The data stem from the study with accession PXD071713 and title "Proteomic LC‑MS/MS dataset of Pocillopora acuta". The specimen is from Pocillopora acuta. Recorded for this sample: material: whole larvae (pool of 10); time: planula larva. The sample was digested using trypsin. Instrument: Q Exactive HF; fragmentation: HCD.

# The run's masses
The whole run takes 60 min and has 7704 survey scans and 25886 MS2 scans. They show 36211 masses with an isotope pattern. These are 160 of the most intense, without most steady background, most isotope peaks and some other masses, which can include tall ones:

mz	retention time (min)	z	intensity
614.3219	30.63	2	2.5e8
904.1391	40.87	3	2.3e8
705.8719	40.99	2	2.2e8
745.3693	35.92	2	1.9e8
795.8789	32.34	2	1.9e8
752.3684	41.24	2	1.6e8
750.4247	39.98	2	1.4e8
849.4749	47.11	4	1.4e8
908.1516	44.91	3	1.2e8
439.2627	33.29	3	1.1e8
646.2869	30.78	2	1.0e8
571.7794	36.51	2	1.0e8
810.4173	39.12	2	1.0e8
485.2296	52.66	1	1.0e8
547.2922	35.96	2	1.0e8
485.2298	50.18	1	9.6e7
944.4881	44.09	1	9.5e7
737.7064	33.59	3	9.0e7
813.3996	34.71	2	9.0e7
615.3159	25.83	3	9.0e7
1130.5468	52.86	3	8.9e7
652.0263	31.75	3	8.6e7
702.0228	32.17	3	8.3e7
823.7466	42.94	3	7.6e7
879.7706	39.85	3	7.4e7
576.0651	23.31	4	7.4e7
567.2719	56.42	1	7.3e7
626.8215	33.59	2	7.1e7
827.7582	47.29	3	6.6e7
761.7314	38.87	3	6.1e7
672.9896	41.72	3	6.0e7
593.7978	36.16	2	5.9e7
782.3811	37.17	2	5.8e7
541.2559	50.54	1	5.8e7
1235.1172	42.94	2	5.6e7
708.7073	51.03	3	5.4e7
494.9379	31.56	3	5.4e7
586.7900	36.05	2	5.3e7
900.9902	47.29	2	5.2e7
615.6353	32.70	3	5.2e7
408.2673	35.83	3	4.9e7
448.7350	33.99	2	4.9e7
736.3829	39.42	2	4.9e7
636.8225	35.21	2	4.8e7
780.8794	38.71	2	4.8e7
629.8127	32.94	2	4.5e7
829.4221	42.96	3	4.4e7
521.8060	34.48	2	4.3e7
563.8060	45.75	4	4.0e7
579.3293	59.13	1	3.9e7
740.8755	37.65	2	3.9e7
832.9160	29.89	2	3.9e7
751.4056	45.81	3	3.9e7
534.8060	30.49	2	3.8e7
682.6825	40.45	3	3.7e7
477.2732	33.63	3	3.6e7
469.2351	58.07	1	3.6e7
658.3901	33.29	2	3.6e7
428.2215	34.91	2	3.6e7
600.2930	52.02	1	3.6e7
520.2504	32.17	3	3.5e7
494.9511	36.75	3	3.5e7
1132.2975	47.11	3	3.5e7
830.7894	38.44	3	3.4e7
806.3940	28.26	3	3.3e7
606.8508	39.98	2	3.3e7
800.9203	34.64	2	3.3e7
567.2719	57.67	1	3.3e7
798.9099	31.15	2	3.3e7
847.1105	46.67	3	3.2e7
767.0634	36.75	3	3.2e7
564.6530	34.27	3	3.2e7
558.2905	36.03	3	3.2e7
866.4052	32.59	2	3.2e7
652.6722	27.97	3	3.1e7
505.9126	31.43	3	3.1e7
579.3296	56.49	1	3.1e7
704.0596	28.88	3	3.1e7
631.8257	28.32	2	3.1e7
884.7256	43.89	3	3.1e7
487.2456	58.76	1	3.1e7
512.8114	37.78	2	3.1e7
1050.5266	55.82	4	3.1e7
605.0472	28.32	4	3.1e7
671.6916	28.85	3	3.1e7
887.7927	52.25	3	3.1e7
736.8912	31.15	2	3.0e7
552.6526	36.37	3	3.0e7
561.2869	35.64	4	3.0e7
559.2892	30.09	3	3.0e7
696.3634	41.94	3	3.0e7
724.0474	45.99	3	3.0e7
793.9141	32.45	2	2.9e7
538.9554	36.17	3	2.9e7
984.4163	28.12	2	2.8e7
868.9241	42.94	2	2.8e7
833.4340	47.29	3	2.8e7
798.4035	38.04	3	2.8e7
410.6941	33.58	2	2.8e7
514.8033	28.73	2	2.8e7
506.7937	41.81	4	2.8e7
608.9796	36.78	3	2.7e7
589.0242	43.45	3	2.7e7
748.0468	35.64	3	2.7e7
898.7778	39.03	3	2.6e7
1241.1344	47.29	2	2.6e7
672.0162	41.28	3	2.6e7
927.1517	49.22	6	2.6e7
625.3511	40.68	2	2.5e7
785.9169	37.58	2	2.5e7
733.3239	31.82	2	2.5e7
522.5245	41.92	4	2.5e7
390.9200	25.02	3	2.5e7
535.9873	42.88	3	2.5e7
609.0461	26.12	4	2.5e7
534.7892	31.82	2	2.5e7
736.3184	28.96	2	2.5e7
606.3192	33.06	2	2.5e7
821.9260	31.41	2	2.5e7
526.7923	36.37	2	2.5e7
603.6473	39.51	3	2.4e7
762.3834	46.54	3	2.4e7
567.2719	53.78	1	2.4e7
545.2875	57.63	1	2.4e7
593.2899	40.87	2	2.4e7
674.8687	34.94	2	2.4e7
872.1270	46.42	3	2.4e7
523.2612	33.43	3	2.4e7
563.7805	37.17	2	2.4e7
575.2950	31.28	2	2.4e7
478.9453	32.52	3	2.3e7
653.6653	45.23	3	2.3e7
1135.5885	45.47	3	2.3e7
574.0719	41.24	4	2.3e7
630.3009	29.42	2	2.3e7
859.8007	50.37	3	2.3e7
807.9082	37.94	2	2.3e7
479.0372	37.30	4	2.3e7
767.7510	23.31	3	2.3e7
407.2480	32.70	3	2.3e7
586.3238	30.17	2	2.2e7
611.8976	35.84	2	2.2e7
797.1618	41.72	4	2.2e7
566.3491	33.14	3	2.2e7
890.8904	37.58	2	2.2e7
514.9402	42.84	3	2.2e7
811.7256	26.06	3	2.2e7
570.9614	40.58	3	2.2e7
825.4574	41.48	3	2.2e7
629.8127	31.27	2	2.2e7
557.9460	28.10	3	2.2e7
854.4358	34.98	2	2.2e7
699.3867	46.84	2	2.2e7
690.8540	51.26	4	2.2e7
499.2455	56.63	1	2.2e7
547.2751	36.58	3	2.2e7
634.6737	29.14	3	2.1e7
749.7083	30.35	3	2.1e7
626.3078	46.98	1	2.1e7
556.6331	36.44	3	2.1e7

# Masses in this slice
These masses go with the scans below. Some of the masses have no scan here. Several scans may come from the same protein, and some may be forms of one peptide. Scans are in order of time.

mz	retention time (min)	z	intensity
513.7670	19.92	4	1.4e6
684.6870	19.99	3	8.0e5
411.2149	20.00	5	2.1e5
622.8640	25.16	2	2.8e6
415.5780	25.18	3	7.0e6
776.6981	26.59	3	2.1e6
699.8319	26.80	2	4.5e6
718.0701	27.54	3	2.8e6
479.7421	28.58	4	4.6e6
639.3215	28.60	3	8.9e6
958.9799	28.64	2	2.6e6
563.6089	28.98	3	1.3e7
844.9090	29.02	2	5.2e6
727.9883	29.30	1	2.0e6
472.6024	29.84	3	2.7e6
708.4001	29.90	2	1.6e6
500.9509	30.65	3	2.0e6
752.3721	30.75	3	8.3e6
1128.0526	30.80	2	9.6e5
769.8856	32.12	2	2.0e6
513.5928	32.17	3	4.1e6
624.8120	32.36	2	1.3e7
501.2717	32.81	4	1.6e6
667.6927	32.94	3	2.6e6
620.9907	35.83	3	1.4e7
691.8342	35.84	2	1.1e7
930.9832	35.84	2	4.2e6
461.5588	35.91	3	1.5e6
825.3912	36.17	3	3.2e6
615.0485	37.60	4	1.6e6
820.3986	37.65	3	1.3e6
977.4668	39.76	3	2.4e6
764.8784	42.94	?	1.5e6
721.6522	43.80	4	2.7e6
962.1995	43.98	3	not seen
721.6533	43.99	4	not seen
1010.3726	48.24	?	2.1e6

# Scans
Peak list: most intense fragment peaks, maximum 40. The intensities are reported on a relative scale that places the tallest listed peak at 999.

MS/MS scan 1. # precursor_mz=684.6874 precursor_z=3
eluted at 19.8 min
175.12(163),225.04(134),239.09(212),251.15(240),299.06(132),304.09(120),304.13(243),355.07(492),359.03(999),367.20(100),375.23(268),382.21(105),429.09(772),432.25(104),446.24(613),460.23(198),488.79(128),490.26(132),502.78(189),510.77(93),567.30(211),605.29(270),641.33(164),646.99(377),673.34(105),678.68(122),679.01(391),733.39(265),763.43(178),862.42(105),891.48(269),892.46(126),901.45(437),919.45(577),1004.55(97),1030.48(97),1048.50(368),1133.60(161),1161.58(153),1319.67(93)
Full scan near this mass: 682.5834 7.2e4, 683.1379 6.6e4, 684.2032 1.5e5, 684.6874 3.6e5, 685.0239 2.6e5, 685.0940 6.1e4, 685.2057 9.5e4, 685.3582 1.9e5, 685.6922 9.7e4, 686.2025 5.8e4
Matches:
- LHDRIQQLEGEKDDLSR (confidence 99%)
Ions assigned:
446.24,b_7++
919.45,y_8+
901.45,y_15++
679.01,prec-NH3+++
646.99,y_16+++
1048.50,y_9+
605.29,y_5+
891.48,b_7+
375.23,y_3+
733.39,y_6+
251.15,b_2+
567.30,b_9++
460.23,y_8++
502.78,b_8++
763.43,b_6+
175.12,y_1+
1133.60,b_9+
1161.58,y_10+
490.26,y_4+
892.46,y_15-H2O++
678.68,prec-H2O+++
862.42,y_7+
382.21,b_6++
367.20,y_6++
1030.48,y_9-H2O+
1004.55,b_8+
1319.67,b_11+

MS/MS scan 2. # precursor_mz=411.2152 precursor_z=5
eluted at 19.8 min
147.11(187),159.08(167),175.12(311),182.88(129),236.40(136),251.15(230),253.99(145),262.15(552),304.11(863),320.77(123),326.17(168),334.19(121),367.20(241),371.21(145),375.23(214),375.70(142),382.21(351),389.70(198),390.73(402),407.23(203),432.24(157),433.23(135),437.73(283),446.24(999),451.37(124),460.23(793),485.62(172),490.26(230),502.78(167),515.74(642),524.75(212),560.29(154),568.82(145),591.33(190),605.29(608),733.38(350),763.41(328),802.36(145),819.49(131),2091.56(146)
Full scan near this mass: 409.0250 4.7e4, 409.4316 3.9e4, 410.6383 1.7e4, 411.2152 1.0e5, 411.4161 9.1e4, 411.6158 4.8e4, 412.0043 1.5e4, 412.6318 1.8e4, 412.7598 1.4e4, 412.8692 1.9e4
The same neutral mass as scan 1, at another charge and at about the same time. Shared peaks include scan 1's b_7++, y_1+, y_3+, y_4+, y_5+, y_6+, y_6++ and y_8++.
Matches:
- LHDRIQQLEGEKDDLSR (confidence 99%)
Ions assigned:
446.24,b_7++
460.23,y_8++
515.74,y_9-H2O++
605.29,y_5+
262.15,y_2+
382.21,b_6++
733.38,y_6+
763.41,b_6+
175.12,y_1+
437.73,b_7-NH3++
367.20,y_6++
251.15,b_2+
490.26,y_4+
375.23,y_3+
524.75,y_9++

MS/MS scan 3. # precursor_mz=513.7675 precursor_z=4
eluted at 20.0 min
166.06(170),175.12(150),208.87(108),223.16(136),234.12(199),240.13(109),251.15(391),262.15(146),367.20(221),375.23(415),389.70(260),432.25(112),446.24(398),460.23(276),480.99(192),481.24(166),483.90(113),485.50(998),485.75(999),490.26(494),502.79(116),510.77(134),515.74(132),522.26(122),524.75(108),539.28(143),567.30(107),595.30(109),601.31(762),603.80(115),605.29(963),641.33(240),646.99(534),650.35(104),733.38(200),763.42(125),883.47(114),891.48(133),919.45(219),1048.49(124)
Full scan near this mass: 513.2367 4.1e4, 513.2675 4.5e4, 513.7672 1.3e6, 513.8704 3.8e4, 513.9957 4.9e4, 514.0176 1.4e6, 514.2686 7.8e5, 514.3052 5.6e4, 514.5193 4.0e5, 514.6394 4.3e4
Same neutral mass as scan 1, in a different charge state and at about the same time. The peaks in common include scan 1's y_4+, y_5+, y_6+, y_6++, y_8+, y_8++, y_9+ and y_16+++.
Matches:
- LHDRIQQLEGEKDDLSR (confidence 99%)
Ions assigned:
485.75,y_16++++ M+1
485.50,y_16++++
605.29,y_5+
601.31,y_15+++
646.99,y_16+++
490.26,y_4+
375.23,y_3+
446.24,b_7++
251.15,b_2+
460.23,y_8++
367.20,y_6++
919.45,y_8+
733.38,y_6+
175.12,y_1+
262.15,y_2+
223.16,a_2+
891.48,b_7+
515.74,y_9-H2O++
763.42,b_6+
1048.49,y_9+
502.79,b_8++
524.75,y_9++
567.30,b_9++

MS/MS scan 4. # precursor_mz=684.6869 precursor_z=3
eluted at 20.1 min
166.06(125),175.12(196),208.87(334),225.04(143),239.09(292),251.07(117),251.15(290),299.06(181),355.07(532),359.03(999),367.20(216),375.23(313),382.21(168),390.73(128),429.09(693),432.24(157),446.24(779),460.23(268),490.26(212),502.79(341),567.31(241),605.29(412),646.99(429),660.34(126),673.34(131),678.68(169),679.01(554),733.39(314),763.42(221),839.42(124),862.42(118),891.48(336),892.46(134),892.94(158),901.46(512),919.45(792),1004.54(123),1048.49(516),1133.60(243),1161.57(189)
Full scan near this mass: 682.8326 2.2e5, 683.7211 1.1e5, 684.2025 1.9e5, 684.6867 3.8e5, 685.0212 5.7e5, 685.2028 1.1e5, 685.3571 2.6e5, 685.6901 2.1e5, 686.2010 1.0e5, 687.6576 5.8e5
Same neutral mass as scan 2, in a different charge state and at about the same time. Recurring here: that scan's b_7++, y_1+, y_3+, y_4+, y_5+, y_6+, y_6++ and y_8++.
Matches:
- LHDRIQQLEGEKDDLSR (confidence 99%)
Ions assigned:
919.45,y_8+
446.24,b_7++
679.01,prec-NH3+++
1048.49,y_9+
901.46,y_15++
646.99,y_16+++
605.29,y_5+
502.79,b_8++
891.48,b_7+
733.39,y_6+
375.23,y_3+
251.15,b_2+
460.23,y_8++
1133.60,b_9+
567.31,b_9++
763.42,b_6+
367.20,y_6++
490.26,y_4+
175.12,y_1+
1161.57,y_10+
678.68,prec-H2O+++
382.21,b_6++
892.94,y_15-NH3++
892.46,y_15-H2O++
660.34,b_11++
839.42,b_14++
862.42,y_7+

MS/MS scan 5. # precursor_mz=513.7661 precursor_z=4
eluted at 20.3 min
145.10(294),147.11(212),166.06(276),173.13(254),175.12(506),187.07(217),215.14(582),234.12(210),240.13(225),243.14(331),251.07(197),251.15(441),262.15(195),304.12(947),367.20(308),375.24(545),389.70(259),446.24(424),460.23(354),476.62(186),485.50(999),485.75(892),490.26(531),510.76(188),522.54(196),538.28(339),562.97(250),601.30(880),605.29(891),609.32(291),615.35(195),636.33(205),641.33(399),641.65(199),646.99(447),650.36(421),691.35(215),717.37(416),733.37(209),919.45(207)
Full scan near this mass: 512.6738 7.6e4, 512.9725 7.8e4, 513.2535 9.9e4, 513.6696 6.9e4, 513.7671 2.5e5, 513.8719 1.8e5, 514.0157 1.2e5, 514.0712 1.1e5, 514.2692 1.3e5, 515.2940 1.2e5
The same neutral mass as scan 4, in a different charge state and at about the same time. The peaks in common include scan 4's y_1+, y_3+, y_4+, y_5+, y_6++, y_8+, y_8++ and y_16+++.
Matches:
- LHDRIQQLEGEKDDLSR (confidence 99%)
Ions assigned:
485.50,y_16++++
485.75,y_16++++ M+1
605.29,y_5+
601.30,y_15+++
215.14,int. LE-CO
375.24,y_3+
490.26,y_4+
175.12,y_1+
646.99,y_16+++
251.15,b_2+
446.24,b_7++
460.23,y_8++
243.14,int. LE
367.20,y_6++
562.97,y_14+++
187.07,int. EG
919.45,y_8+
262.15,y_2+

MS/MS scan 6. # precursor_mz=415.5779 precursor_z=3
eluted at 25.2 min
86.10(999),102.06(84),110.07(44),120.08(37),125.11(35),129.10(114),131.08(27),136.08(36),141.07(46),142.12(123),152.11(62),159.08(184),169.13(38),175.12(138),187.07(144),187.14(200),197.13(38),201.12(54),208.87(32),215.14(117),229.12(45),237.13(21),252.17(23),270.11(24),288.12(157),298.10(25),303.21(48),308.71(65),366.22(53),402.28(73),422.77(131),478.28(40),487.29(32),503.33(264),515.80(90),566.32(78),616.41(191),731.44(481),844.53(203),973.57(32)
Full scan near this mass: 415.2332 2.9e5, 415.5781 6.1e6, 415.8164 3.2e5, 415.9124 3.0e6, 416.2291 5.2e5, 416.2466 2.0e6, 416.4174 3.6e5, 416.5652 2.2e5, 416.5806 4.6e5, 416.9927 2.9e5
Matches:
- LTGEIDITVKR (confidence 99%)
Ions assigned:
86.10,immonium L/I
731.44,y_6+
503.33,y_4+
844.53,y_7+
187.14,a_2+
616.41,y_5+
159.08,int. TG
288.12,int. TGE
187.07,int. GE
175.12,y_1+
422.77,y_7++
215.14,b_2+
515.80,y_9++
102.06,immonium E
566.32,y_10++
402.28,y_3+
308.71,y_5++
201.12,int. TV
366.22,y_6++
303.21,y_2+
141.07,int. TG-H2O
229.12,int. ID
478.28,y_8-H2O++
197.13,b_2-H2O+
973.57,y_8+
487.29,y_8++
131.08,int. TG-CO
270.11,int. TGE-H2O
252.17,y_4++

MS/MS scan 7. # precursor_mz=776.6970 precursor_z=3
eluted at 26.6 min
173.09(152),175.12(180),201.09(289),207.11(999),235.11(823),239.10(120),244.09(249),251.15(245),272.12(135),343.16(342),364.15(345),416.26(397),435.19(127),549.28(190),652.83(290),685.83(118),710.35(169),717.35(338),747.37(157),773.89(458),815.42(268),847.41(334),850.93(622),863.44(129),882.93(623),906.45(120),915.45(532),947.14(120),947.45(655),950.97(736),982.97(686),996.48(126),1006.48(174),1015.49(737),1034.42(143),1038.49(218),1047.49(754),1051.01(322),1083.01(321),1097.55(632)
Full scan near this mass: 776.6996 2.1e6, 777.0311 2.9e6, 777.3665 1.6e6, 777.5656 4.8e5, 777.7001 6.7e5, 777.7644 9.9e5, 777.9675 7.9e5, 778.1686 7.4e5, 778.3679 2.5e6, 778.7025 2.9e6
Matches:
- YAEAEAM[Oxidation]IESLRSSNEDLQR (confidence 99%)
Ions assigned:
207.11,a_2+
235.11,b_2+
1047.49,y_18++
1015.49,y_18-CH4SO++
950.97,y_17-CH4SO++
982.97,y_17++
947.45,y_16++
882.93,y_15++
850.93,y_15-CH4SO++
915.45,y_16-CH4SO++
773.89,y_13++
416.26,y_3+
364.15,b_3+
717.35,y_12++
847.41,y_14++
1051.01,y_19-CH4SO++
1083.01,y_19++
652.83,y_11++
201.09,int. AE
815.42,y_14-CH4SO++
244.09,int. NE
1038.49,y_18-H2O++
175.12,y_1+
173.09,int. AE-CO
272.12,int. AEA
435.19,b_4+

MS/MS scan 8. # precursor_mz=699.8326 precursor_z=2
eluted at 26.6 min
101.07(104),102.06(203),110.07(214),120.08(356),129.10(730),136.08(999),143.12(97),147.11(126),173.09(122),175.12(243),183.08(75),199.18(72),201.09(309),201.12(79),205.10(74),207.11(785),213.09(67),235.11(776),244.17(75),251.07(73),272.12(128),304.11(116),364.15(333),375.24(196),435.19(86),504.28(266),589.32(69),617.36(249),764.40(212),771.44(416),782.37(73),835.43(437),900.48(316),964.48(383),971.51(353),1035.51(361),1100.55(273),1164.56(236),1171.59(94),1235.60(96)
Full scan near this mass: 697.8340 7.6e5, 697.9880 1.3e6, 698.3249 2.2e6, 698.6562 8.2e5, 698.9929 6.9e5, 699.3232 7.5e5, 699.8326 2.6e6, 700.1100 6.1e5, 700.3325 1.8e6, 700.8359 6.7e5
Compared with scan 7, the neutral mass is about 929.42 Da lighter. Shared peaks include scan 7's b_2+, b_3+, b_4+ and y_1+.
Matches:
- YAEAEAM[Oxidation]IESLR (confidence 99%)
Ions assigned:
136.08,immonium Y
207.11,a_2+
235.11,b_2+
835.43,y_7+
771.44,y_7-CH4SO+
964.48,y_8+
1035.51,y_9+
971.51,y_9-CH4SO+
364.15,b_3+
900.48,y_8-CH4SO+
201.09,int. AE
1100.55,y_10-CH4SO+
504.28,y_4+
617.36,y_5+
175.12,y_1+
1164.56,y_10+
764.40,y_6+
102.06,immonium E
375.24,y_3+
272.12,int. AEA
173.09,int. AE-CO
1235.60,y_11+
1171.59,y_11-CH4SO+
435.19,b_4+
201.12,int. SL
183.08,int. AE-H2O

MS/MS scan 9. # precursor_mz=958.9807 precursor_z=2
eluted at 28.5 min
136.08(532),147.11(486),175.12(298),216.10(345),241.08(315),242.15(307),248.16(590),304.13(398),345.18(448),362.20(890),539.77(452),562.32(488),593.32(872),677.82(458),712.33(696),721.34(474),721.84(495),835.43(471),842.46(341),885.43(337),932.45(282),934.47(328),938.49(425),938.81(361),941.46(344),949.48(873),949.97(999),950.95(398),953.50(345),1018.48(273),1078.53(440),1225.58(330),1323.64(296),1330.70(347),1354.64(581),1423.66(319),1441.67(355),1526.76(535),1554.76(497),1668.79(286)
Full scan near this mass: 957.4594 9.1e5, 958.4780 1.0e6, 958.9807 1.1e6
Matches:
- ARIHDLENEFESINTK at M+1 (confidence 99%)
Ions assigned:
949.97,prec-NH3++
362.20,y_3+
949.48,b_8+
593.32,b_5+
712.33,b_12-H2O++
248.16,y_2+
1354.64,b_11+
1526.76,a_13+
1554.76,b_13+
562.32,y_5+
147.11,y_1+
721.34,b_12++
835.43,b_7+
677.82,b_11++
539.77,b_9++
345.18,y_3-NH3+
1078.53,b_9+
1441.67,b_12+
216.10,int. NT
885.43,b_15++
1225.58,b_10+
1423.66,b_12-H2O+
1323.64,y_11+
1668.79,b_14+
932.45,b_8-NH3+

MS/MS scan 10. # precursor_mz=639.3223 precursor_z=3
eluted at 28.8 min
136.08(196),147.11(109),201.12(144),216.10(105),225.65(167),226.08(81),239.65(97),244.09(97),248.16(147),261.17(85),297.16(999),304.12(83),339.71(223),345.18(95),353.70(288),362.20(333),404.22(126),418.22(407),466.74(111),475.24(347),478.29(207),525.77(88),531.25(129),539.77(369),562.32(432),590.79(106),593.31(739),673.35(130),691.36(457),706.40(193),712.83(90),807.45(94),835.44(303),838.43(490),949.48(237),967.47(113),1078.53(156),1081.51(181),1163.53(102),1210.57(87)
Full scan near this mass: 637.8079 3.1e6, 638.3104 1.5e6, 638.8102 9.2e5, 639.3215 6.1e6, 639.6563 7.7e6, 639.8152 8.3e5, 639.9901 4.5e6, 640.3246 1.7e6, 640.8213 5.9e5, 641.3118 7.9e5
Matches:
- ARIHDLENEFESINTK (confidence 99%)
Ions assigned:
297.16,b_5++
593.31,b_5+
838.43,y_7+
691.36,y_6+
562.32,y_5+
418.22,b_7++
539.77,b_9++
362.20,y_3+
835.44,b_7+
353.70,b_6++
949.48,b_8+
478.29,b_4+
706.40,b_6+
1081.51,y_9+
1078.53,b_9+
248.16,y_2+
201.12,int. SI
673.35,y_6-H2O+
531.25,b_9-NH3++
967.47,y_8+
466.74,b_8-NH3++
147.11,y_1+
216.10,int. NT
244.09,int. EN
239.65,b_4++
345.18,y_3-NH3+
807.45,a_7+
712.83,b_12-NH3++
226.08,int. EN-H2O

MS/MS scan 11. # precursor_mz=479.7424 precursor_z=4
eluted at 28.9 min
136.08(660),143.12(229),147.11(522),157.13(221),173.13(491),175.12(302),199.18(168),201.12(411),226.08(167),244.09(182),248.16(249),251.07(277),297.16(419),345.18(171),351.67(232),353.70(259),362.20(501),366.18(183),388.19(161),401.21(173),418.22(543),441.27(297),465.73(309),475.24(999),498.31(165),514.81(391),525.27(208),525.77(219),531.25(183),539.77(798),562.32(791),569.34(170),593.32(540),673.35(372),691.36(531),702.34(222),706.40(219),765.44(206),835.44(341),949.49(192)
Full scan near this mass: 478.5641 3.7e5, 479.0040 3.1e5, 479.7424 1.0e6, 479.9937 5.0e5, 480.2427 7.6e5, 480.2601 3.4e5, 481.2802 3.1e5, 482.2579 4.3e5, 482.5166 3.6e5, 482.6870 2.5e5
Same neutral mass as scan 10, at another charge and at about the same time. The peaks in common include scan 10's b_7++, b_8+, b_9++, y_1+, y_2+, y_3+, y_5+ and y_6+.
Matches:
- ARIHDLENEFESINTK (confidence 99%)
Ions assigned:
475.24,b_8++
539.77,b_9++
562.32,y_5+
418.22,b_7++
593.32,b_5+
691.36,y_6+
147.11,y_1+
362.20,y_3+
173.13,int. SI-CO
297.16,b_5++
201.12,int. SI
673.35,y_6-H2O+
835.44,b_7+
353.70,b_6++
248.16,y_2+
706.40,b_6+
949.49,b_8+
531.25,b_9-NH3++
366.18,int. IHD
244.09,int. EN
345.18,y_3-NH3+
226.08,int. EN-H2O

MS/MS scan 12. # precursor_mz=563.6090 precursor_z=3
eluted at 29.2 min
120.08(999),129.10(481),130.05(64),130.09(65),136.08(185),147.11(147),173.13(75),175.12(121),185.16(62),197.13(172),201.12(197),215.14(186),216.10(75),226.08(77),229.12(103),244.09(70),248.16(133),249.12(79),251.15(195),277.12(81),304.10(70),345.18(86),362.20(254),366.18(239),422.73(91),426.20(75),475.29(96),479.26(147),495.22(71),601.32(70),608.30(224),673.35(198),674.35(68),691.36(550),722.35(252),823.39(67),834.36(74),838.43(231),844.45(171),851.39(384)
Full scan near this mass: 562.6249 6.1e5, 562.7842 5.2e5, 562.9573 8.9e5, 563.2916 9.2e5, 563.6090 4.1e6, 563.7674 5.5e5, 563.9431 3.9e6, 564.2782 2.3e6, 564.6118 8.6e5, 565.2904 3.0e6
Against scan 11, this peptide measures about 227.14 Da lighter. Shared peaks include that scan's y_1+, y_2+, y_3+ and y_6+. Shifted by that mass, divided by the ion's charge: scan 11's b_5+ to 366.18 (b_3+ here), b_6+ to 479.26 (b_4+ here), b_7+ to 608.30 (b_5+ here), b_8+ to 722.35 (b_6+ here), b_9++ to 426.20 (b_7++ here).
Matches:
- IHDLENEFESINTK (confidence 99%)
Ions assigned:
120.08,immonium F
691.36,y_6+
129.10,y_1-H2O+
851.39,b_7+
362.20,y_3+
722.35,b_6+
366.18,b_3+
838.43,y_7+
608.30,b_5+
673.35,y_6-H2O+
201.12,int. SI
251.15,b_2+
147.11,y_1+
479.26,b_4+
248.16,y_2+
229.12,int. DL
475.29,y_4+
345.18,y_3-NH3+
277.12,int. EF
249.12,int. EF-CO
226.08,int. EN-H2O
426.20,b_7++
216.10,int. NT
173.13,int. SI-CO
834.36,b_7-NH3+
495.22,int. HDLE
244.09,int. EN
823.39,a_7+
130.09,y_1-NH3+

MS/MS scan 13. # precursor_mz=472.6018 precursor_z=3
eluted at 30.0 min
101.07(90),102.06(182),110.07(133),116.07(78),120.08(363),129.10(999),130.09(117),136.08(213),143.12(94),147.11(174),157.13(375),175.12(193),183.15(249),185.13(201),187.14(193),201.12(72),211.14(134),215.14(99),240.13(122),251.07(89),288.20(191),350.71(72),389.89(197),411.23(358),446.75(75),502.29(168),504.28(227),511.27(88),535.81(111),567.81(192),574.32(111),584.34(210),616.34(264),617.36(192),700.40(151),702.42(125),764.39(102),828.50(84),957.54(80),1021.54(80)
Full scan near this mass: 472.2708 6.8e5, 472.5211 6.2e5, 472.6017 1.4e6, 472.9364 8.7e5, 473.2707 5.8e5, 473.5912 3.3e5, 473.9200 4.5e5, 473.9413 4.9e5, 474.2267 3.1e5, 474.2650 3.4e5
Matches:
- IAPLEKM[Oxidation]ISELR (confidence 99%)
Ions assigned:
157.13,a_2+
411.23,y_10+++
616.34,y_10++
504.28,y_4+
584.34,y_10-CH4SO++
185.13,b_2+
175.12,y_1+
567.81,y_9++
617.36,y_5+
288.20,y_2+
102.06,immonium E
700.40,y_6-CH4SO+
535.81,y_9-CH4SO++
764.39,y_6+
511.27,y_8++
828.50,y_7-CH4SO+
957.54,y_8-CH4SO+
1021.54,y_8+
446.75,y_7++

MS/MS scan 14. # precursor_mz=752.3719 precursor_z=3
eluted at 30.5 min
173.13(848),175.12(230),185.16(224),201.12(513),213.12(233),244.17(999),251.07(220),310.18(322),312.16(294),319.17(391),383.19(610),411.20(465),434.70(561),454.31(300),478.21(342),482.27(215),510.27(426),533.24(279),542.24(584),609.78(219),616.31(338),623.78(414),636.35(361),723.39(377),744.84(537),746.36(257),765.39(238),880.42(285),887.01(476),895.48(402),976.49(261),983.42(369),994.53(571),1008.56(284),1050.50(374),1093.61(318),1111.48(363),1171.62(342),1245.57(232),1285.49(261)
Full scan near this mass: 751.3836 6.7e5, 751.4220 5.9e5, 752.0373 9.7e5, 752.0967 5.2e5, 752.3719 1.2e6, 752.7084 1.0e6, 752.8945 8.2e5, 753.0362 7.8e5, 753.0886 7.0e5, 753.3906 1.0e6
Matches:
- DRVGSTHDSQYIEIETLYK at M+1 (confidence 90%)
Ions assigned:
542.24,b_10++
434.70,b_8++
744.84,b_13++
411.20,b_4-NH3+
623.78,b_11++
895.48,y_7+
478.21,b_9++
1171.62,y_9+
310.18,y_2+
1008.56,y_8+
533.24,b_10-H2O++
746.36,prec-NH3+++

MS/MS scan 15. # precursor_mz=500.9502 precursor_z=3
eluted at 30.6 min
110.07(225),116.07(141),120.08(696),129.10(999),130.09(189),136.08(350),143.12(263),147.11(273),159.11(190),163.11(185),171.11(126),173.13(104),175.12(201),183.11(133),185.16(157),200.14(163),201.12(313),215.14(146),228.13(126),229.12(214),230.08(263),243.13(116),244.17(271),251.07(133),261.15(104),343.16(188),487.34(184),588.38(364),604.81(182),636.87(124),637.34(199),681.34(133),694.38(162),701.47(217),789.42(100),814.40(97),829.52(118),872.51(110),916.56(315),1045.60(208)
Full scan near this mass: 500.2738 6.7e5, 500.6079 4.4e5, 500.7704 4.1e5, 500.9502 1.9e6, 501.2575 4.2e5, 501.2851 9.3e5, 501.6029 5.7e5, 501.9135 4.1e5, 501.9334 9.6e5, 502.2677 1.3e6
Matches:
- IDNLESQLTALRK (confidence 99%)
Ions assigned:
129.10,y_1-H2O+
588.38,y_5+
916.56,y_8+
201.12,a_2+
147.11,y_1+
701.47,y_6+
229.12,b_2+
1045.60,y_9+
130.09,y_1-NH3+
343.16,b_3+
487.34,y_4+
200.14,y_3-NH3++
694.38,y_12++
636.87,y_11++
829.52,y_7+

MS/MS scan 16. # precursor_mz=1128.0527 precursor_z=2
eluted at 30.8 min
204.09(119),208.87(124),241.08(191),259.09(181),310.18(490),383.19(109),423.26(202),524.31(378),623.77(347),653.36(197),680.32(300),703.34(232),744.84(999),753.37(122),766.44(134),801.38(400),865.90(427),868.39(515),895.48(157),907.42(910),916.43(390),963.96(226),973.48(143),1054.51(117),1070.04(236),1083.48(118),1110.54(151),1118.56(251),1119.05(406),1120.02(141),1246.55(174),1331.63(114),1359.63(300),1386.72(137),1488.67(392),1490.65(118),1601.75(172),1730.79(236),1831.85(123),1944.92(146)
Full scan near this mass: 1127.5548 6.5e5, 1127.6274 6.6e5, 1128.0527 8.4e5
Matches:
- DRVGSTHDSQYIEIETLYK at M+1 (confidence 99%)
Ions assigned:
744.84,b_13++
907.42,b_16-H2O++
868.39,b_8+
310.18,y_2+
865.90,b_15++
1119.05,prec-NH3++
801.38,b_14++
1488.67,b_13+
916.43,b_16++
524.31,y_4+
623.77,b_11++
1359.63,b_12+
680.32,b_12++
1730.79,b_15+
1070.04,y_18++
963.96,b_17-H2O++
423.26,y_3+
653.36,y_5+
1246.55,b_11+
1601.75,b_14+
895.48,y_7+
1944.92,b_17+
1386.72,y_11+
766.44,y_6+
1831.85,b_16+
753.37,b_7+
1083.48,b_10+
1054.51,b_18++
1331.63,a_12+

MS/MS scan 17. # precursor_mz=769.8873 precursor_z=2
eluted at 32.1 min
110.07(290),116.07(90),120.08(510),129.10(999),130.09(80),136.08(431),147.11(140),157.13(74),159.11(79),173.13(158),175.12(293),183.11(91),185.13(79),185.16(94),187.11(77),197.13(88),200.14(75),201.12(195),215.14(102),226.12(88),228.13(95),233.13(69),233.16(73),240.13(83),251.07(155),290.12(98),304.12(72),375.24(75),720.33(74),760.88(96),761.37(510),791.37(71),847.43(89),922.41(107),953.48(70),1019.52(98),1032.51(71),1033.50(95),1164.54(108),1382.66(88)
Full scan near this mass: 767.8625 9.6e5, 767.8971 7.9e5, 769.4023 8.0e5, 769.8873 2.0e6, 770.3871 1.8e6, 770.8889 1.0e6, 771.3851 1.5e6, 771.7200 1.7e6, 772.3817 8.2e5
Matches:
- RYAEAEAMIESLR (confidence 99%)
Ions assigned:
761.37,prec-NH3++
136.08,immonium Y
175.12,y_1+
1164.54,b_10+
922.41,b_8+
1019.52,y_9+
760.88,prec-H2O++
1382.66,y_12+
375.24,y_3+
720.33,b_6+
791.37,b_7+

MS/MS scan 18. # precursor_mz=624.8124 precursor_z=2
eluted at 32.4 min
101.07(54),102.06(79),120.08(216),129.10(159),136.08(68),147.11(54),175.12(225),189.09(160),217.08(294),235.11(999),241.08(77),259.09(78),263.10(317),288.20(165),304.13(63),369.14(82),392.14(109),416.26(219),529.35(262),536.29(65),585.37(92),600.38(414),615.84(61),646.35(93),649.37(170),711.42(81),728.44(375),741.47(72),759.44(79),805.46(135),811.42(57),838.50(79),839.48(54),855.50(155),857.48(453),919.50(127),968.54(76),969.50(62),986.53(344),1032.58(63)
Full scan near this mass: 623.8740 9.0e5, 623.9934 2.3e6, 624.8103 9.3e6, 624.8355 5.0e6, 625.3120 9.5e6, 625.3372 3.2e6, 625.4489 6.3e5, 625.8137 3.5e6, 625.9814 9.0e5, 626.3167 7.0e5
Matches:
- DFEEQALQLR (confidence 99%)
Ions assigned:
235.11,a_2+
857.48,y_7+
600.38,y_5+
728.44,y_6+
986.53,y_8+
263.10,b_2+
529.35,y_4+
175.12,y_1+
416.26,y_3+
120.08,immonium F
288.20,y_2+
392.14,b_3+
711.42,y_6-NH3+
102.06,immonium E
259.09,int. EE
241.08,int. EE-H2O
969.50,y_8-NH3+
101.07,immonium Q
839.48,y_7-H2O+
Likely co-fragmented peptide: SELNGVIM[Oxidation]TLR, charge 2, m/z 624.83; its peaks: b_2+ 217.08, y_4+ 536.29, y_5+ 649.37, y_7+ 805.46, y_8+ 919.50

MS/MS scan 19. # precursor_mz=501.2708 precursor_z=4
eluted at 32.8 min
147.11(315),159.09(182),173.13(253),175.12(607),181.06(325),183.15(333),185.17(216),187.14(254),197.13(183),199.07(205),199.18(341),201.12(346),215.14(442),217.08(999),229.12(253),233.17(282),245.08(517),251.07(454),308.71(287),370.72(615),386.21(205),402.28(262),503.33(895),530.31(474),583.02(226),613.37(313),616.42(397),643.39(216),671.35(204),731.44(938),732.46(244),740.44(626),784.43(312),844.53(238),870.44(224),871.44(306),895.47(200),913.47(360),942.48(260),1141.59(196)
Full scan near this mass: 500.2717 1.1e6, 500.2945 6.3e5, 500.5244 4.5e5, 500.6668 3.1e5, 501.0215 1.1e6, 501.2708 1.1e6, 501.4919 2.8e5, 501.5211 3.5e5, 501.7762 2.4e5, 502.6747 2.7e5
Matches:
- DEEINRLTGEIDITVKR at M+1 (confidence 98%)
Ions assigned:
217.08,a_2+
731.44,y_6+
503.33,y_4+
175.12,y_1+
245.08,b_2+
616.42,y_5+
871.44,b_7+ M+1
308.71,y_5++
402.28,y_3+
844.53,y_7+
870.44,b_7+

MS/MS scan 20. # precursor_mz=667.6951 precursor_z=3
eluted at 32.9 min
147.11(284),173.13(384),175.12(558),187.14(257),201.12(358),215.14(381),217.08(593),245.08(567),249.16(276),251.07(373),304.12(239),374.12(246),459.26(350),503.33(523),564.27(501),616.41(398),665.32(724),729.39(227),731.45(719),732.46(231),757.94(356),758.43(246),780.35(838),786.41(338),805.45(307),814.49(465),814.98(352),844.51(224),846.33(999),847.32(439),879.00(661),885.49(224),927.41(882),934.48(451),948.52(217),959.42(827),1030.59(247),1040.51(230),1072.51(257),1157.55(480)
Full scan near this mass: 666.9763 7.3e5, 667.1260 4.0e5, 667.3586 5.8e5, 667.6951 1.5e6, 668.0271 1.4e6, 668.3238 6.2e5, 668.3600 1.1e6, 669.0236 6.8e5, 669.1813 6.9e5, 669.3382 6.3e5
Compared with scan 6, the neutral mass is about 756.35 Da heavier. The peaks in common include scan 6's y_1+, y_4+, y_5+, y_6+ and y_7+.
Matches:
- DEEINRLTGEIDITVKR (confidence 99%)
Ions assigned:
731.45,y_6+
879.00,y_15++
217.08,a_2+
245.08,b_2+
175.12,y_1+
503.33,y_4+
1157.55,b_10+
814.49,y_14++
616.41,y_5+
757.94,y_13++
1030.59,y_9+
374.12,b_3+
844.51,y_7+

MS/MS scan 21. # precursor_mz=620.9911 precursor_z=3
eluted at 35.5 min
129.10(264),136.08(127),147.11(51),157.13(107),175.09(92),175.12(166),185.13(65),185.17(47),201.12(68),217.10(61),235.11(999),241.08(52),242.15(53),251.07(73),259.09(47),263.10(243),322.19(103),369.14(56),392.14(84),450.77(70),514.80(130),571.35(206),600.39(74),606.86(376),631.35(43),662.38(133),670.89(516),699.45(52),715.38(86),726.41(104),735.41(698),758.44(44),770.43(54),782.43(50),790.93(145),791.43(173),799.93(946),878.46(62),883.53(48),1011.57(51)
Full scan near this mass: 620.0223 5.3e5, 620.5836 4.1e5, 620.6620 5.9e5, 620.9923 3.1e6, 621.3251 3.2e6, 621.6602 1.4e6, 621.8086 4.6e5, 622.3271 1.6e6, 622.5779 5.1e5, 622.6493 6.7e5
Compared with scan 18, this peptide measures about 612.34 Da heavier. Recurring here: scan 18's b_2+, b_3+ and y_1+.
Matches:
- DFEEQALQLRQNLTR (confidence 99%)
Ions assigned:
235.11,a_2+
799.93,y_13++
735.41,y_12++
670.89,y_11++
606.86,y_10++
263.10,b_2+
571.35,y_9++
791.43,y_13-H2O++ M+1
175.12,y_1+
790.93,y_13-H2O++
662.38,y_11-NH3++
514.80,y_8++
157.13,int. AL-CO
726.41,y_12-H2O++
392.14,b_3+
450.77,y_7++
185.13,int. AL
770.43,y_6-NH3+
242.15,int. LQ
241.08,int. EE-H2O
1011.57,y_8-NH3+
259.09,int. EE
631.35,y_5+

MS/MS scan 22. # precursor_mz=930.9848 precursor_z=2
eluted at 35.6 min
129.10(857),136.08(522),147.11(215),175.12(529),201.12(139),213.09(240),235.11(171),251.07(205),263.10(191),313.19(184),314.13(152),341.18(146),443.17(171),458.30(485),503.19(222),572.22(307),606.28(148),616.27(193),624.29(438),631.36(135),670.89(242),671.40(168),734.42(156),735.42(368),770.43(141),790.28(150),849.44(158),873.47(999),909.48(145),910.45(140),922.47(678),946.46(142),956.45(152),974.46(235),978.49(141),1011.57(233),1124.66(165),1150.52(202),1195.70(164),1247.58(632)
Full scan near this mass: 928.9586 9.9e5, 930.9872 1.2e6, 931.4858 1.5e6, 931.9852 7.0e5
Same neutral mass as scan 21, in a different charge state and at about the same time. The peaks in common include scan 21's b_2+, y_1+, y_5+, y_11++ and y_12++.
Matches:
- DFEEQALQLRQNLTR (confidence 90%)
Ions assigned:
873.47,y_14++
922.47,prec-NH3++
175.12,y_1+
735.42,y_12++
670.89,y_11++
1011.57,y_8-NH3+
263.10,b_2+
313.19,int. QAL
235.11,a_2+
1124.66,y_9-NH3+
1195.70,y_10-NH3+
770.43,y_6-NH3+
631.36,y_5+

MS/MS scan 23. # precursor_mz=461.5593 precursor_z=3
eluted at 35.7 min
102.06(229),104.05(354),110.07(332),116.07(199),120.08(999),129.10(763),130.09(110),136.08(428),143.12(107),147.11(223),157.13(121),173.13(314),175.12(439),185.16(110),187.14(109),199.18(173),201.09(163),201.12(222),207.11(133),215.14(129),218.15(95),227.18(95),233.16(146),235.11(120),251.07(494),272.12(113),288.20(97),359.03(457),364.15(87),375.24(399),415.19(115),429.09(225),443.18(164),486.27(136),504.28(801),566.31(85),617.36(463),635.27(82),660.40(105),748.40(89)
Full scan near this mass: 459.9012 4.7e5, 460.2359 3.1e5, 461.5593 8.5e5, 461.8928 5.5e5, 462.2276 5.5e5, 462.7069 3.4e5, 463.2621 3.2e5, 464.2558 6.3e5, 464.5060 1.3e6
Against scan 8, the neutral mass is about 15.99 Da lighter. Shared peaks include scan 8's b_2+, b_3+, y_1+, y_3+, y_4+ and y_5+. Shifted by that mass: scan 8's y_6+ to 748.40.
Matches:
- YAEAEAMIESLR (confidence 99%)
Ions assigned:
504.28,y_4+
617.36,y_5+
175.12,y_1+
136.08,immonium Y
375.24,y_3+
104.05,immonium M
102.06,immonium E
486.27,y_4-H2O+
207.11,a_2+
235.11,b_2+
272.12,int. AEA
288.20,y_2+
748.40,y_6+
364.15,b_3+
635.27,b_6+

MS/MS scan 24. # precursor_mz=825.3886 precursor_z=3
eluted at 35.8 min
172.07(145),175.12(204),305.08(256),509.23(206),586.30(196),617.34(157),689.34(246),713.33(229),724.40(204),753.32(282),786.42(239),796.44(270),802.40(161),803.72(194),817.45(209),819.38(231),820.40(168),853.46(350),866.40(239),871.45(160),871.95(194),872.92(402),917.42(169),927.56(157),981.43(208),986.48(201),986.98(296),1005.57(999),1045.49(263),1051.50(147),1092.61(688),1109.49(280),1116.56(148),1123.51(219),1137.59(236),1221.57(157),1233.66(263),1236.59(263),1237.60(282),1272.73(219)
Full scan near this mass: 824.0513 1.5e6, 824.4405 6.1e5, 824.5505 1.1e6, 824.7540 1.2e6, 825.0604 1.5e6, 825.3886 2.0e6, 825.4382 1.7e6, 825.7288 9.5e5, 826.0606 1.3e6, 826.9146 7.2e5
Matches:
- NGSLEDHIEQLKQDLSQSEM[Oxidation]R at M+1 (confidence 90%)
Ions assigned:
986.98,y_16++
753.32,b_7+
1237.60,y_10+
1109.49,y_9+
1045.49,y_9-CH4SO+
1236.59,b_11+
866.40,b_8+
819.38,prec-NH3+++
1123.51,b_10+
981.43,y_8+
175.12,y_1+
803.72,prec-CH4SO+++
1051.50,y_17++
172.07,b_2+

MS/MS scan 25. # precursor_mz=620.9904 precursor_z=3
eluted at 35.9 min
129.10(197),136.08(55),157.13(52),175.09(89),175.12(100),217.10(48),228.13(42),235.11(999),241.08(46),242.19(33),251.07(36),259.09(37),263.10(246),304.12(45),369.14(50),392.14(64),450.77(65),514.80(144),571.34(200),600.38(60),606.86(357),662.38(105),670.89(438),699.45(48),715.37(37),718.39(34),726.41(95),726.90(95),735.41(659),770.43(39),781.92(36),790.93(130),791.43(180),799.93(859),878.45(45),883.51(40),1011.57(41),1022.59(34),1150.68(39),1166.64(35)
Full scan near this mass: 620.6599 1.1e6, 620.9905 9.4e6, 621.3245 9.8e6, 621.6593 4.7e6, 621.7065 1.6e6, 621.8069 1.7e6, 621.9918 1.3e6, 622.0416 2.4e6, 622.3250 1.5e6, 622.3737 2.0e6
Same precursor as scan 21 and at about the same time. Shared peaks include scan 21's y_1+, y_7++, y_8++, y_9++, y_10++, y_11++, y_12++ and y_13++.
Matches:
- DFEEQALQLRQNLTR (confidence 99%)
Ions assigned:
235.11,a_2+
799.93,y_13++
735.41,y_12++
670.89,y_11++
606.86,y_10++
263.10,b_2+
571.34,y_9++
791.43,y_13-NH3++
514.80,y_8++
790.93,y_13-H2O++
662.38,y_11-NH3++
175.12,y_1+
726.90,y_12-NH3++
726.41,y_12-H2O++
450.77,y_7++
392.14,b_3+
241.08,int. EE-H2O
228.13,int. NL
1011.57,y_8-NH3+
883.51,y_7-NH3+
770.43,y_6-NH3+
259.09,int. EE

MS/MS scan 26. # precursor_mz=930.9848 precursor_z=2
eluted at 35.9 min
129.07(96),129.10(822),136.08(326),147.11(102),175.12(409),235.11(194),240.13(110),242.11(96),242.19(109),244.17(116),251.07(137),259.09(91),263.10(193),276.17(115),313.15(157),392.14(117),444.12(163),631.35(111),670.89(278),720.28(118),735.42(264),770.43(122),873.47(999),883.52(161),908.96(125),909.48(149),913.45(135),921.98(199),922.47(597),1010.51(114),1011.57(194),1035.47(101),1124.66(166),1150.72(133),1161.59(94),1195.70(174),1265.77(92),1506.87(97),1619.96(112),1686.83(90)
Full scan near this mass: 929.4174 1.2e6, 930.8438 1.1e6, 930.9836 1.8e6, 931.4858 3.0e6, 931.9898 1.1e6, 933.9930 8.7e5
Same precursor as scan 22 and at about the same time. Shared peaks include scan 22's b_2+, y_1+, y_5+, y_11++, y_12++ and y_14++.
Matches:
- DFEEQALQLRQNLTR (confidence 99%)
Ions assigned:
873.47,y_14++
922.47,prec-NH3++
175.12,y_1+
670.89,y_11++
735.42,y_12++
921.98,prec-H2O++
1011.57,y_8-NH3+
235.11,a_2+
263.10,b_2+
1195.70,y_10-NH3+
1124.66,y_9-NH3+
883.52,y_7-NH3+
770.43,y_6-NH3+
720.28,b_6+
392.14,b_3+
276.17,y_2+
631.35,y_5+
259.09,int. EE
1686.83,b_14+

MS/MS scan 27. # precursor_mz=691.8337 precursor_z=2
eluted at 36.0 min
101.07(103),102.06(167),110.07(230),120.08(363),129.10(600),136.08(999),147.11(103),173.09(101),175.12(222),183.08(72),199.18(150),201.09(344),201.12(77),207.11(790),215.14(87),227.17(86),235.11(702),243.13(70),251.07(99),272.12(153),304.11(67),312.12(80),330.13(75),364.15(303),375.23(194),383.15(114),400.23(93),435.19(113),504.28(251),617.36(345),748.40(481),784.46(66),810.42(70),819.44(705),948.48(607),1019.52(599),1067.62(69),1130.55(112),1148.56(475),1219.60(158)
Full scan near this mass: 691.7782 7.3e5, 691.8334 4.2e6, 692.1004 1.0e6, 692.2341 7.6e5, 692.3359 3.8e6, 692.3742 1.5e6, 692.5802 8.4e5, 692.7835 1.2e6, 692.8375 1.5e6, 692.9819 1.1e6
Same neutral mass as scan 23, at another charge and at about the same time. Recurring here: scan 23's b_2+, b_3+, y_1+, y_3+, y_4+, y_5+ and y_6+.
Matches:
- YAEAEAMIESLR (confidence 99%)
Ions assigned:
136.08,immonium Y
207.11,a_2+
819.44,y_7+
235.11,b_2+
948.48,y_8+
1019.52,y_9+
748.40,y_6+
1148.56,y_10+
617.36,y_5+
201.09,int. AE
364.15,b_3+
504.28,y_4+
175.12,y_1+
375.23,y_3+
102.06,immonium E
1219.60,y_11+
272.12,int. AEA
435.19,b_4+
1130.55,y_10-H2O+
173.09,int. AE-CO
215.14,int. IE-CO
312.12,int. EAE-H2O
201.12,int. SL
330.13,int. EAE
183.08,int. AE-H2O
243.13,int. IE

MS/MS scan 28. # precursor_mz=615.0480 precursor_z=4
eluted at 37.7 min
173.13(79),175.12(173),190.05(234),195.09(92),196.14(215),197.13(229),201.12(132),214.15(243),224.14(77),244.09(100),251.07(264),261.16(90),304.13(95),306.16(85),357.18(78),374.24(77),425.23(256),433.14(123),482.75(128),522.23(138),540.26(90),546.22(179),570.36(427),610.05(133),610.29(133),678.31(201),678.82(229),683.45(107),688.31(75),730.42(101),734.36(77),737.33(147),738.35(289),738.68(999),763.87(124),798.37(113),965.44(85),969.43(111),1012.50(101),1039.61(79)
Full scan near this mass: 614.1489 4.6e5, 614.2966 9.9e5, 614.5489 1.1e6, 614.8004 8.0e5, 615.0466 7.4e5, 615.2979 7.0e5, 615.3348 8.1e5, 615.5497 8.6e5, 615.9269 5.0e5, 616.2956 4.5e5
Matches:
- NGSLEDHIEQLKQDLSQSEMR (confidence 90%)
Ions assigned:
175.12,y_1+
737.33,y_6+
522.23,y_4+
306.16,y_2+
965.44,y_8+

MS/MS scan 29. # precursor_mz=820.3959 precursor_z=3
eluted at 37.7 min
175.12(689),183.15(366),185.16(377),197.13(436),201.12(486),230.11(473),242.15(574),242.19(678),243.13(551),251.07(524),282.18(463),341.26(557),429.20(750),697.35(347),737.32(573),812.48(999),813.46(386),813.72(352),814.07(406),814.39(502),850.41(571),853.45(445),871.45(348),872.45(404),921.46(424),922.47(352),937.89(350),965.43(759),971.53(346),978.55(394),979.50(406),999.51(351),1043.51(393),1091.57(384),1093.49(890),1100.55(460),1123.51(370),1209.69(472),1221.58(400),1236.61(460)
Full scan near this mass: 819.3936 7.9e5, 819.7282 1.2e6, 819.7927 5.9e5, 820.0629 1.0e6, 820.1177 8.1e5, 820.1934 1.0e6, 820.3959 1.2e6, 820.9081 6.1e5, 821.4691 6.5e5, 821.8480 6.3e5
Matches:
- NGSLEDHIEQLKQDLSQSEMR at M+2 (confidence 90%)
Ions assigned:
1093.49,y_9+
965.43,y_8+
175.12,y_1+
737.32,y_6+
850.41,y_7+
1236.61,b_11+
921.46,y_15++
814.07,prec-NH3+++
1221.58,y_10+
1043.51,y_17++
1123.51,b_10+
813.72,prec-H2O+++

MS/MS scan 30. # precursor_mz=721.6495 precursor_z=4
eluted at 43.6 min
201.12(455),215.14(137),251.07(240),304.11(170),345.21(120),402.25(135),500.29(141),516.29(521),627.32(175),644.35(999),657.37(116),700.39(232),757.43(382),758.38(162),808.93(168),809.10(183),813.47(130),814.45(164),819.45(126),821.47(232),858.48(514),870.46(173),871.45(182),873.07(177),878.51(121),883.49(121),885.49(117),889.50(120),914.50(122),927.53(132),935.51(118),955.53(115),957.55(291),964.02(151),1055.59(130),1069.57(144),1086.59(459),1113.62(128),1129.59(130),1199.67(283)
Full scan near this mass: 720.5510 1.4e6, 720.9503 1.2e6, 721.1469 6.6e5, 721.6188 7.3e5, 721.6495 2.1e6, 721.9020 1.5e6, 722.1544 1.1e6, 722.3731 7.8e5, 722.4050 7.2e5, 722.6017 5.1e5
Matches:
- SLENTLKQTNLSLNKLEVTIQNLNR (confidence 99%)
Ions assigned:
644.35,y_5+
516.29,y_4+
858.48,y_7+
1086.59,y_9+
201.12,b_2+
757.43,y_6+
957.55,y_8+
1199.67,y_10+
821.47,y_14++
627.32,y_5-NH3+
964.02,b_17++
1069.57,y_9-NH3+
215.14,int. TL
402.25,y_3+
1129.59,b_10+
1113.62,y_19++
914.50,b_8+
657.37,y_17+++

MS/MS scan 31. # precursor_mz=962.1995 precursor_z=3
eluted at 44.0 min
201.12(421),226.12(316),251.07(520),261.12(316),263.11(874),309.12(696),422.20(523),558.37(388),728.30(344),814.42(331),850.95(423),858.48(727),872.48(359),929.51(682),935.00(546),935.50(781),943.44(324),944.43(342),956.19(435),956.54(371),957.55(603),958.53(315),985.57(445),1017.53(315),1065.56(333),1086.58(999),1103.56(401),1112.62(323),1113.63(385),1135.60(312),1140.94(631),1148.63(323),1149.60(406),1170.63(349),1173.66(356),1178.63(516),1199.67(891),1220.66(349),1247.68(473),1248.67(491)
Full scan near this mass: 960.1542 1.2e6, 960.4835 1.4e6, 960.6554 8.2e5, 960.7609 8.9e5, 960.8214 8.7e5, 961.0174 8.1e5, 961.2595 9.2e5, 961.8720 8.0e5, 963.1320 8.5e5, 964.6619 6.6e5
Matches:
- SLENTLKQTNLSLNKLEVTIQNLNR at M+1 (confidence 60%)
- SLEN[Deamidated]TLKQTNLSLNKLEVTIQNLNR (confidence 30%)
Ions assigned under the best match:
1086.58,y_9+
1199.67,y_10+
858.48,y_7+
957.55,y_8+
985.57,y_17++
956.19,prec-NH3+++
201.12,b_2+
1113.63,y_19++

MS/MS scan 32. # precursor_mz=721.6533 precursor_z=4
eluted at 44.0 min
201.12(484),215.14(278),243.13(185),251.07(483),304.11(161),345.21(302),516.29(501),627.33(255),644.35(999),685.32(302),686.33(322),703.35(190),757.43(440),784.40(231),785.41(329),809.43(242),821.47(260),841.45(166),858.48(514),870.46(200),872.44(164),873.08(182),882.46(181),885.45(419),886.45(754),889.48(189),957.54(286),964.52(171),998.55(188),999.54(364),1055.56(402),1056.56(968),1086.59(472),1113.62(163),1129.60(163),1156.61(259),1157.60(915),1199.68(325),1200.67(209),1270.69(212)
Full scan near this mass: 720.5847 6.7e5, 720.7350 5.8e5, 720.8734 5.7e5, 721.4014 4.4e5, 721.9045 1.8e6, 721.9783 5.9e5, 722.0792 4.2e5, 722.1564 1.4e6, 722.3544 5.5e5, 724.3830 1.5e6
The same precursor as scan 30 and at about the same time. Recurring here: that scan's y_5+, y_6+, y_7+, y_8+, y_9+, y_10+, y_14++ and y_19++.
Matches:
- SLENTLKQTNLSLNKLEVTIQNLNR (confidence 90%)
Ions assigned:
644.35,y_5+
858.48,y_7+
516.29,y_4+
201.12,b_2+
1086.59,y_9+
757.43,y_6+
1055.56,b_19-NH3++
1199.68,y_10+
957.54,y_8+
821.47,y_14++
627.33,y_5-NH3+
841.45,y_7-NH3+
1129.60,b_10+
1113.62,y_19++

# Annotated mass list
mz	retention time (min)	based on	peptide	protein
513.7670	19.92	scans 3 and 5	LHDRIQQLEGEKDDLSR	Uncharacterized protein (A0A3M6T619)
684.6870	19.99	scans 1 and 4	LHDRIQQLEGEKDDLSR	Uncharacterized protein (A0A3M6T619)
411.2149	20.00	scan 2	LHDRIQQLEGEKDDLSR	Uncharacterized protein (A0A3M6T619)
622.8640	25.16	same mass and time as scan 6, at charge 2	LTGEIDITVKR	Uncharacterized protein (A0A3M6T619)
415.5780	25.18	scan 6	LTGEIDITVKR	Uncharacterized protein (A0A3M6T619)
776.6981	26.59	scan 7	YAEAEAM[Oxidation]IESLRSSNEDLQR	Uncharacterized protein (A0A3M6T619)
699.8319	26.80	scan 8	YAEAEAM[Oxidation]IESLR	Uncharacterized protein (A0A3M6T619)
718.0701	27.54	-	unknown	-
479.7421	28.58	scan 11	ARIHDLENEFESINTK	Uncharacterized protein (A0A3M6T619)
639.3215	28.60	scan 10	ARIHDLENEFESINTK	Uncharacterized protein (A0A3M6T619)
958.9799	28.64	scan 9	ARIHDLENEFESINTK at M+1	Uncharacterized protein (A0A3M6T619)
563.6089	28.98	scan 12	IHDLENEFESINTK	Uncharacterized protein (A0A3M6T619)
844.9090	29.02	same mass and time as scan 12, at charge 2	IHDLENEFESINTK	Uncharacterized protein (A0A3M6T619)
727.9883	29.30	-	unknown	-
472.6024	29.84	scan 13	IAPLEKM[Oxidation]ISELR	Uncharacterized protein (A0A3M6T619)
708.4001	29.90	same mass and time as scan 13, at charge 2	IAPLEKM[Oxidation]ISELR	Uncharacterized protein (A0A3M6T619)
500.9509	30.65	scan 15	IDNLESQLTALRK	Uncharacterized protein (A0A3M6T619)
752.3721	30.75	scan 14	DRVGSTHDSQYIEIETLYK at M+1	Uncharacterized protein (A0A3M6T619)
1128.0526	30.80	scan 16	DRVGSTHDSQYIEIETLYK at M+1	Uncharacterized protein (A0A3M6T619)
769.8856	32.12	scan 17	RYAEAEAMIESLR	Uncharacterized protein (A0A3M6T619)
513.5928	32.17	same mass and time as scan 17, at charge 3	RYAEAEAMIESLR	Uncharacterized protein (A0A3M6T619)
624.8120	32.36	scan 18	DFEEQALQLR	Uncharacterized protein (A0A3M6T619)
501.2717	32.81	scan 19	DEEINRLTGEIDITVKR at M+1	Uncharacterized protein (A0A3M6T619)
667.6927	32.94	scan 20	DEEINRLTGEIDITVKR	Uncharacterized protein (A0A3M6T619)
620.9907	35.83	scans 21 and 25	DFEEQALQLRQNLTR	Uncharacterized protein (A0A3M6T619)
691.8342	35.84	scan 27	YAEAEAMIESLR	Uncharacterized protein (A0A3M6T619)
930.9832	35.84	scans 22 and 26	DFEEQALQLRQNLTR	Uncharacterized protein (A0A3M6T619)
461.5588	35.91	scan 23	YAEAEAMIESLR	Uncharacterized protein (A0A3M6T619)
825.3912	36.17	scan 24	NGSLEDHIEQLKQDLSQSEM[Oxidation]R at M+1	Uncharacterized protein (A0A3M6T619)
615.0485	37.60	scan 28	NGSLEDHIEQLKQDLSQSEMR	Uncharacterized protein (A0A3M6T619)
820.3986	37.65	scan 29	NGSLEDHIEQLKQDLSQSEMR at M+2	Uncharacterized protein (A0A3M6T619)
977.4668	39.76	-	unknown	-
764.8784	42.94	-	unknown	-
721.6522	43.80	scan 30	SLENTLKQTNLSLNKLEVTIQNLNR	Uncharacterized protein (A0A3M6T619)
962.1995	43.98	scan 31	SLENTLKQTNLSLNKLEVTIQNLNR at M+1 (uncertain)	Uncharacterized protein (A0A3M6T619)
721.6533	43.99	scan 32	SLENTLKQTNLSLNKLEVTIQNLNR	Uncharacterized protein (A0A3M6T619)
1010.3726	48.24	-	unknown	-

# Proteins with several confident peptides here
- Scans 1, 2, 3, 4, 5, 6, 7, 8, 9, 10, 11, 12, 13, 14, 15, 16, 17, 18, 19, 20, 21, 22, 23, 24, 25, 26, 27, 28, 29, 30, 31 and 32: 15 peptides of Uncharacterized protein (pdam_00001018, A0A3M6T619, Pocillopora damicornis). These scans cover residues 308-328, 349-369, 404-419, 469-480, 660-674, 781-797, 883-899, 936-948, 1176-1200 and 1206-1224 of its 2782 residues.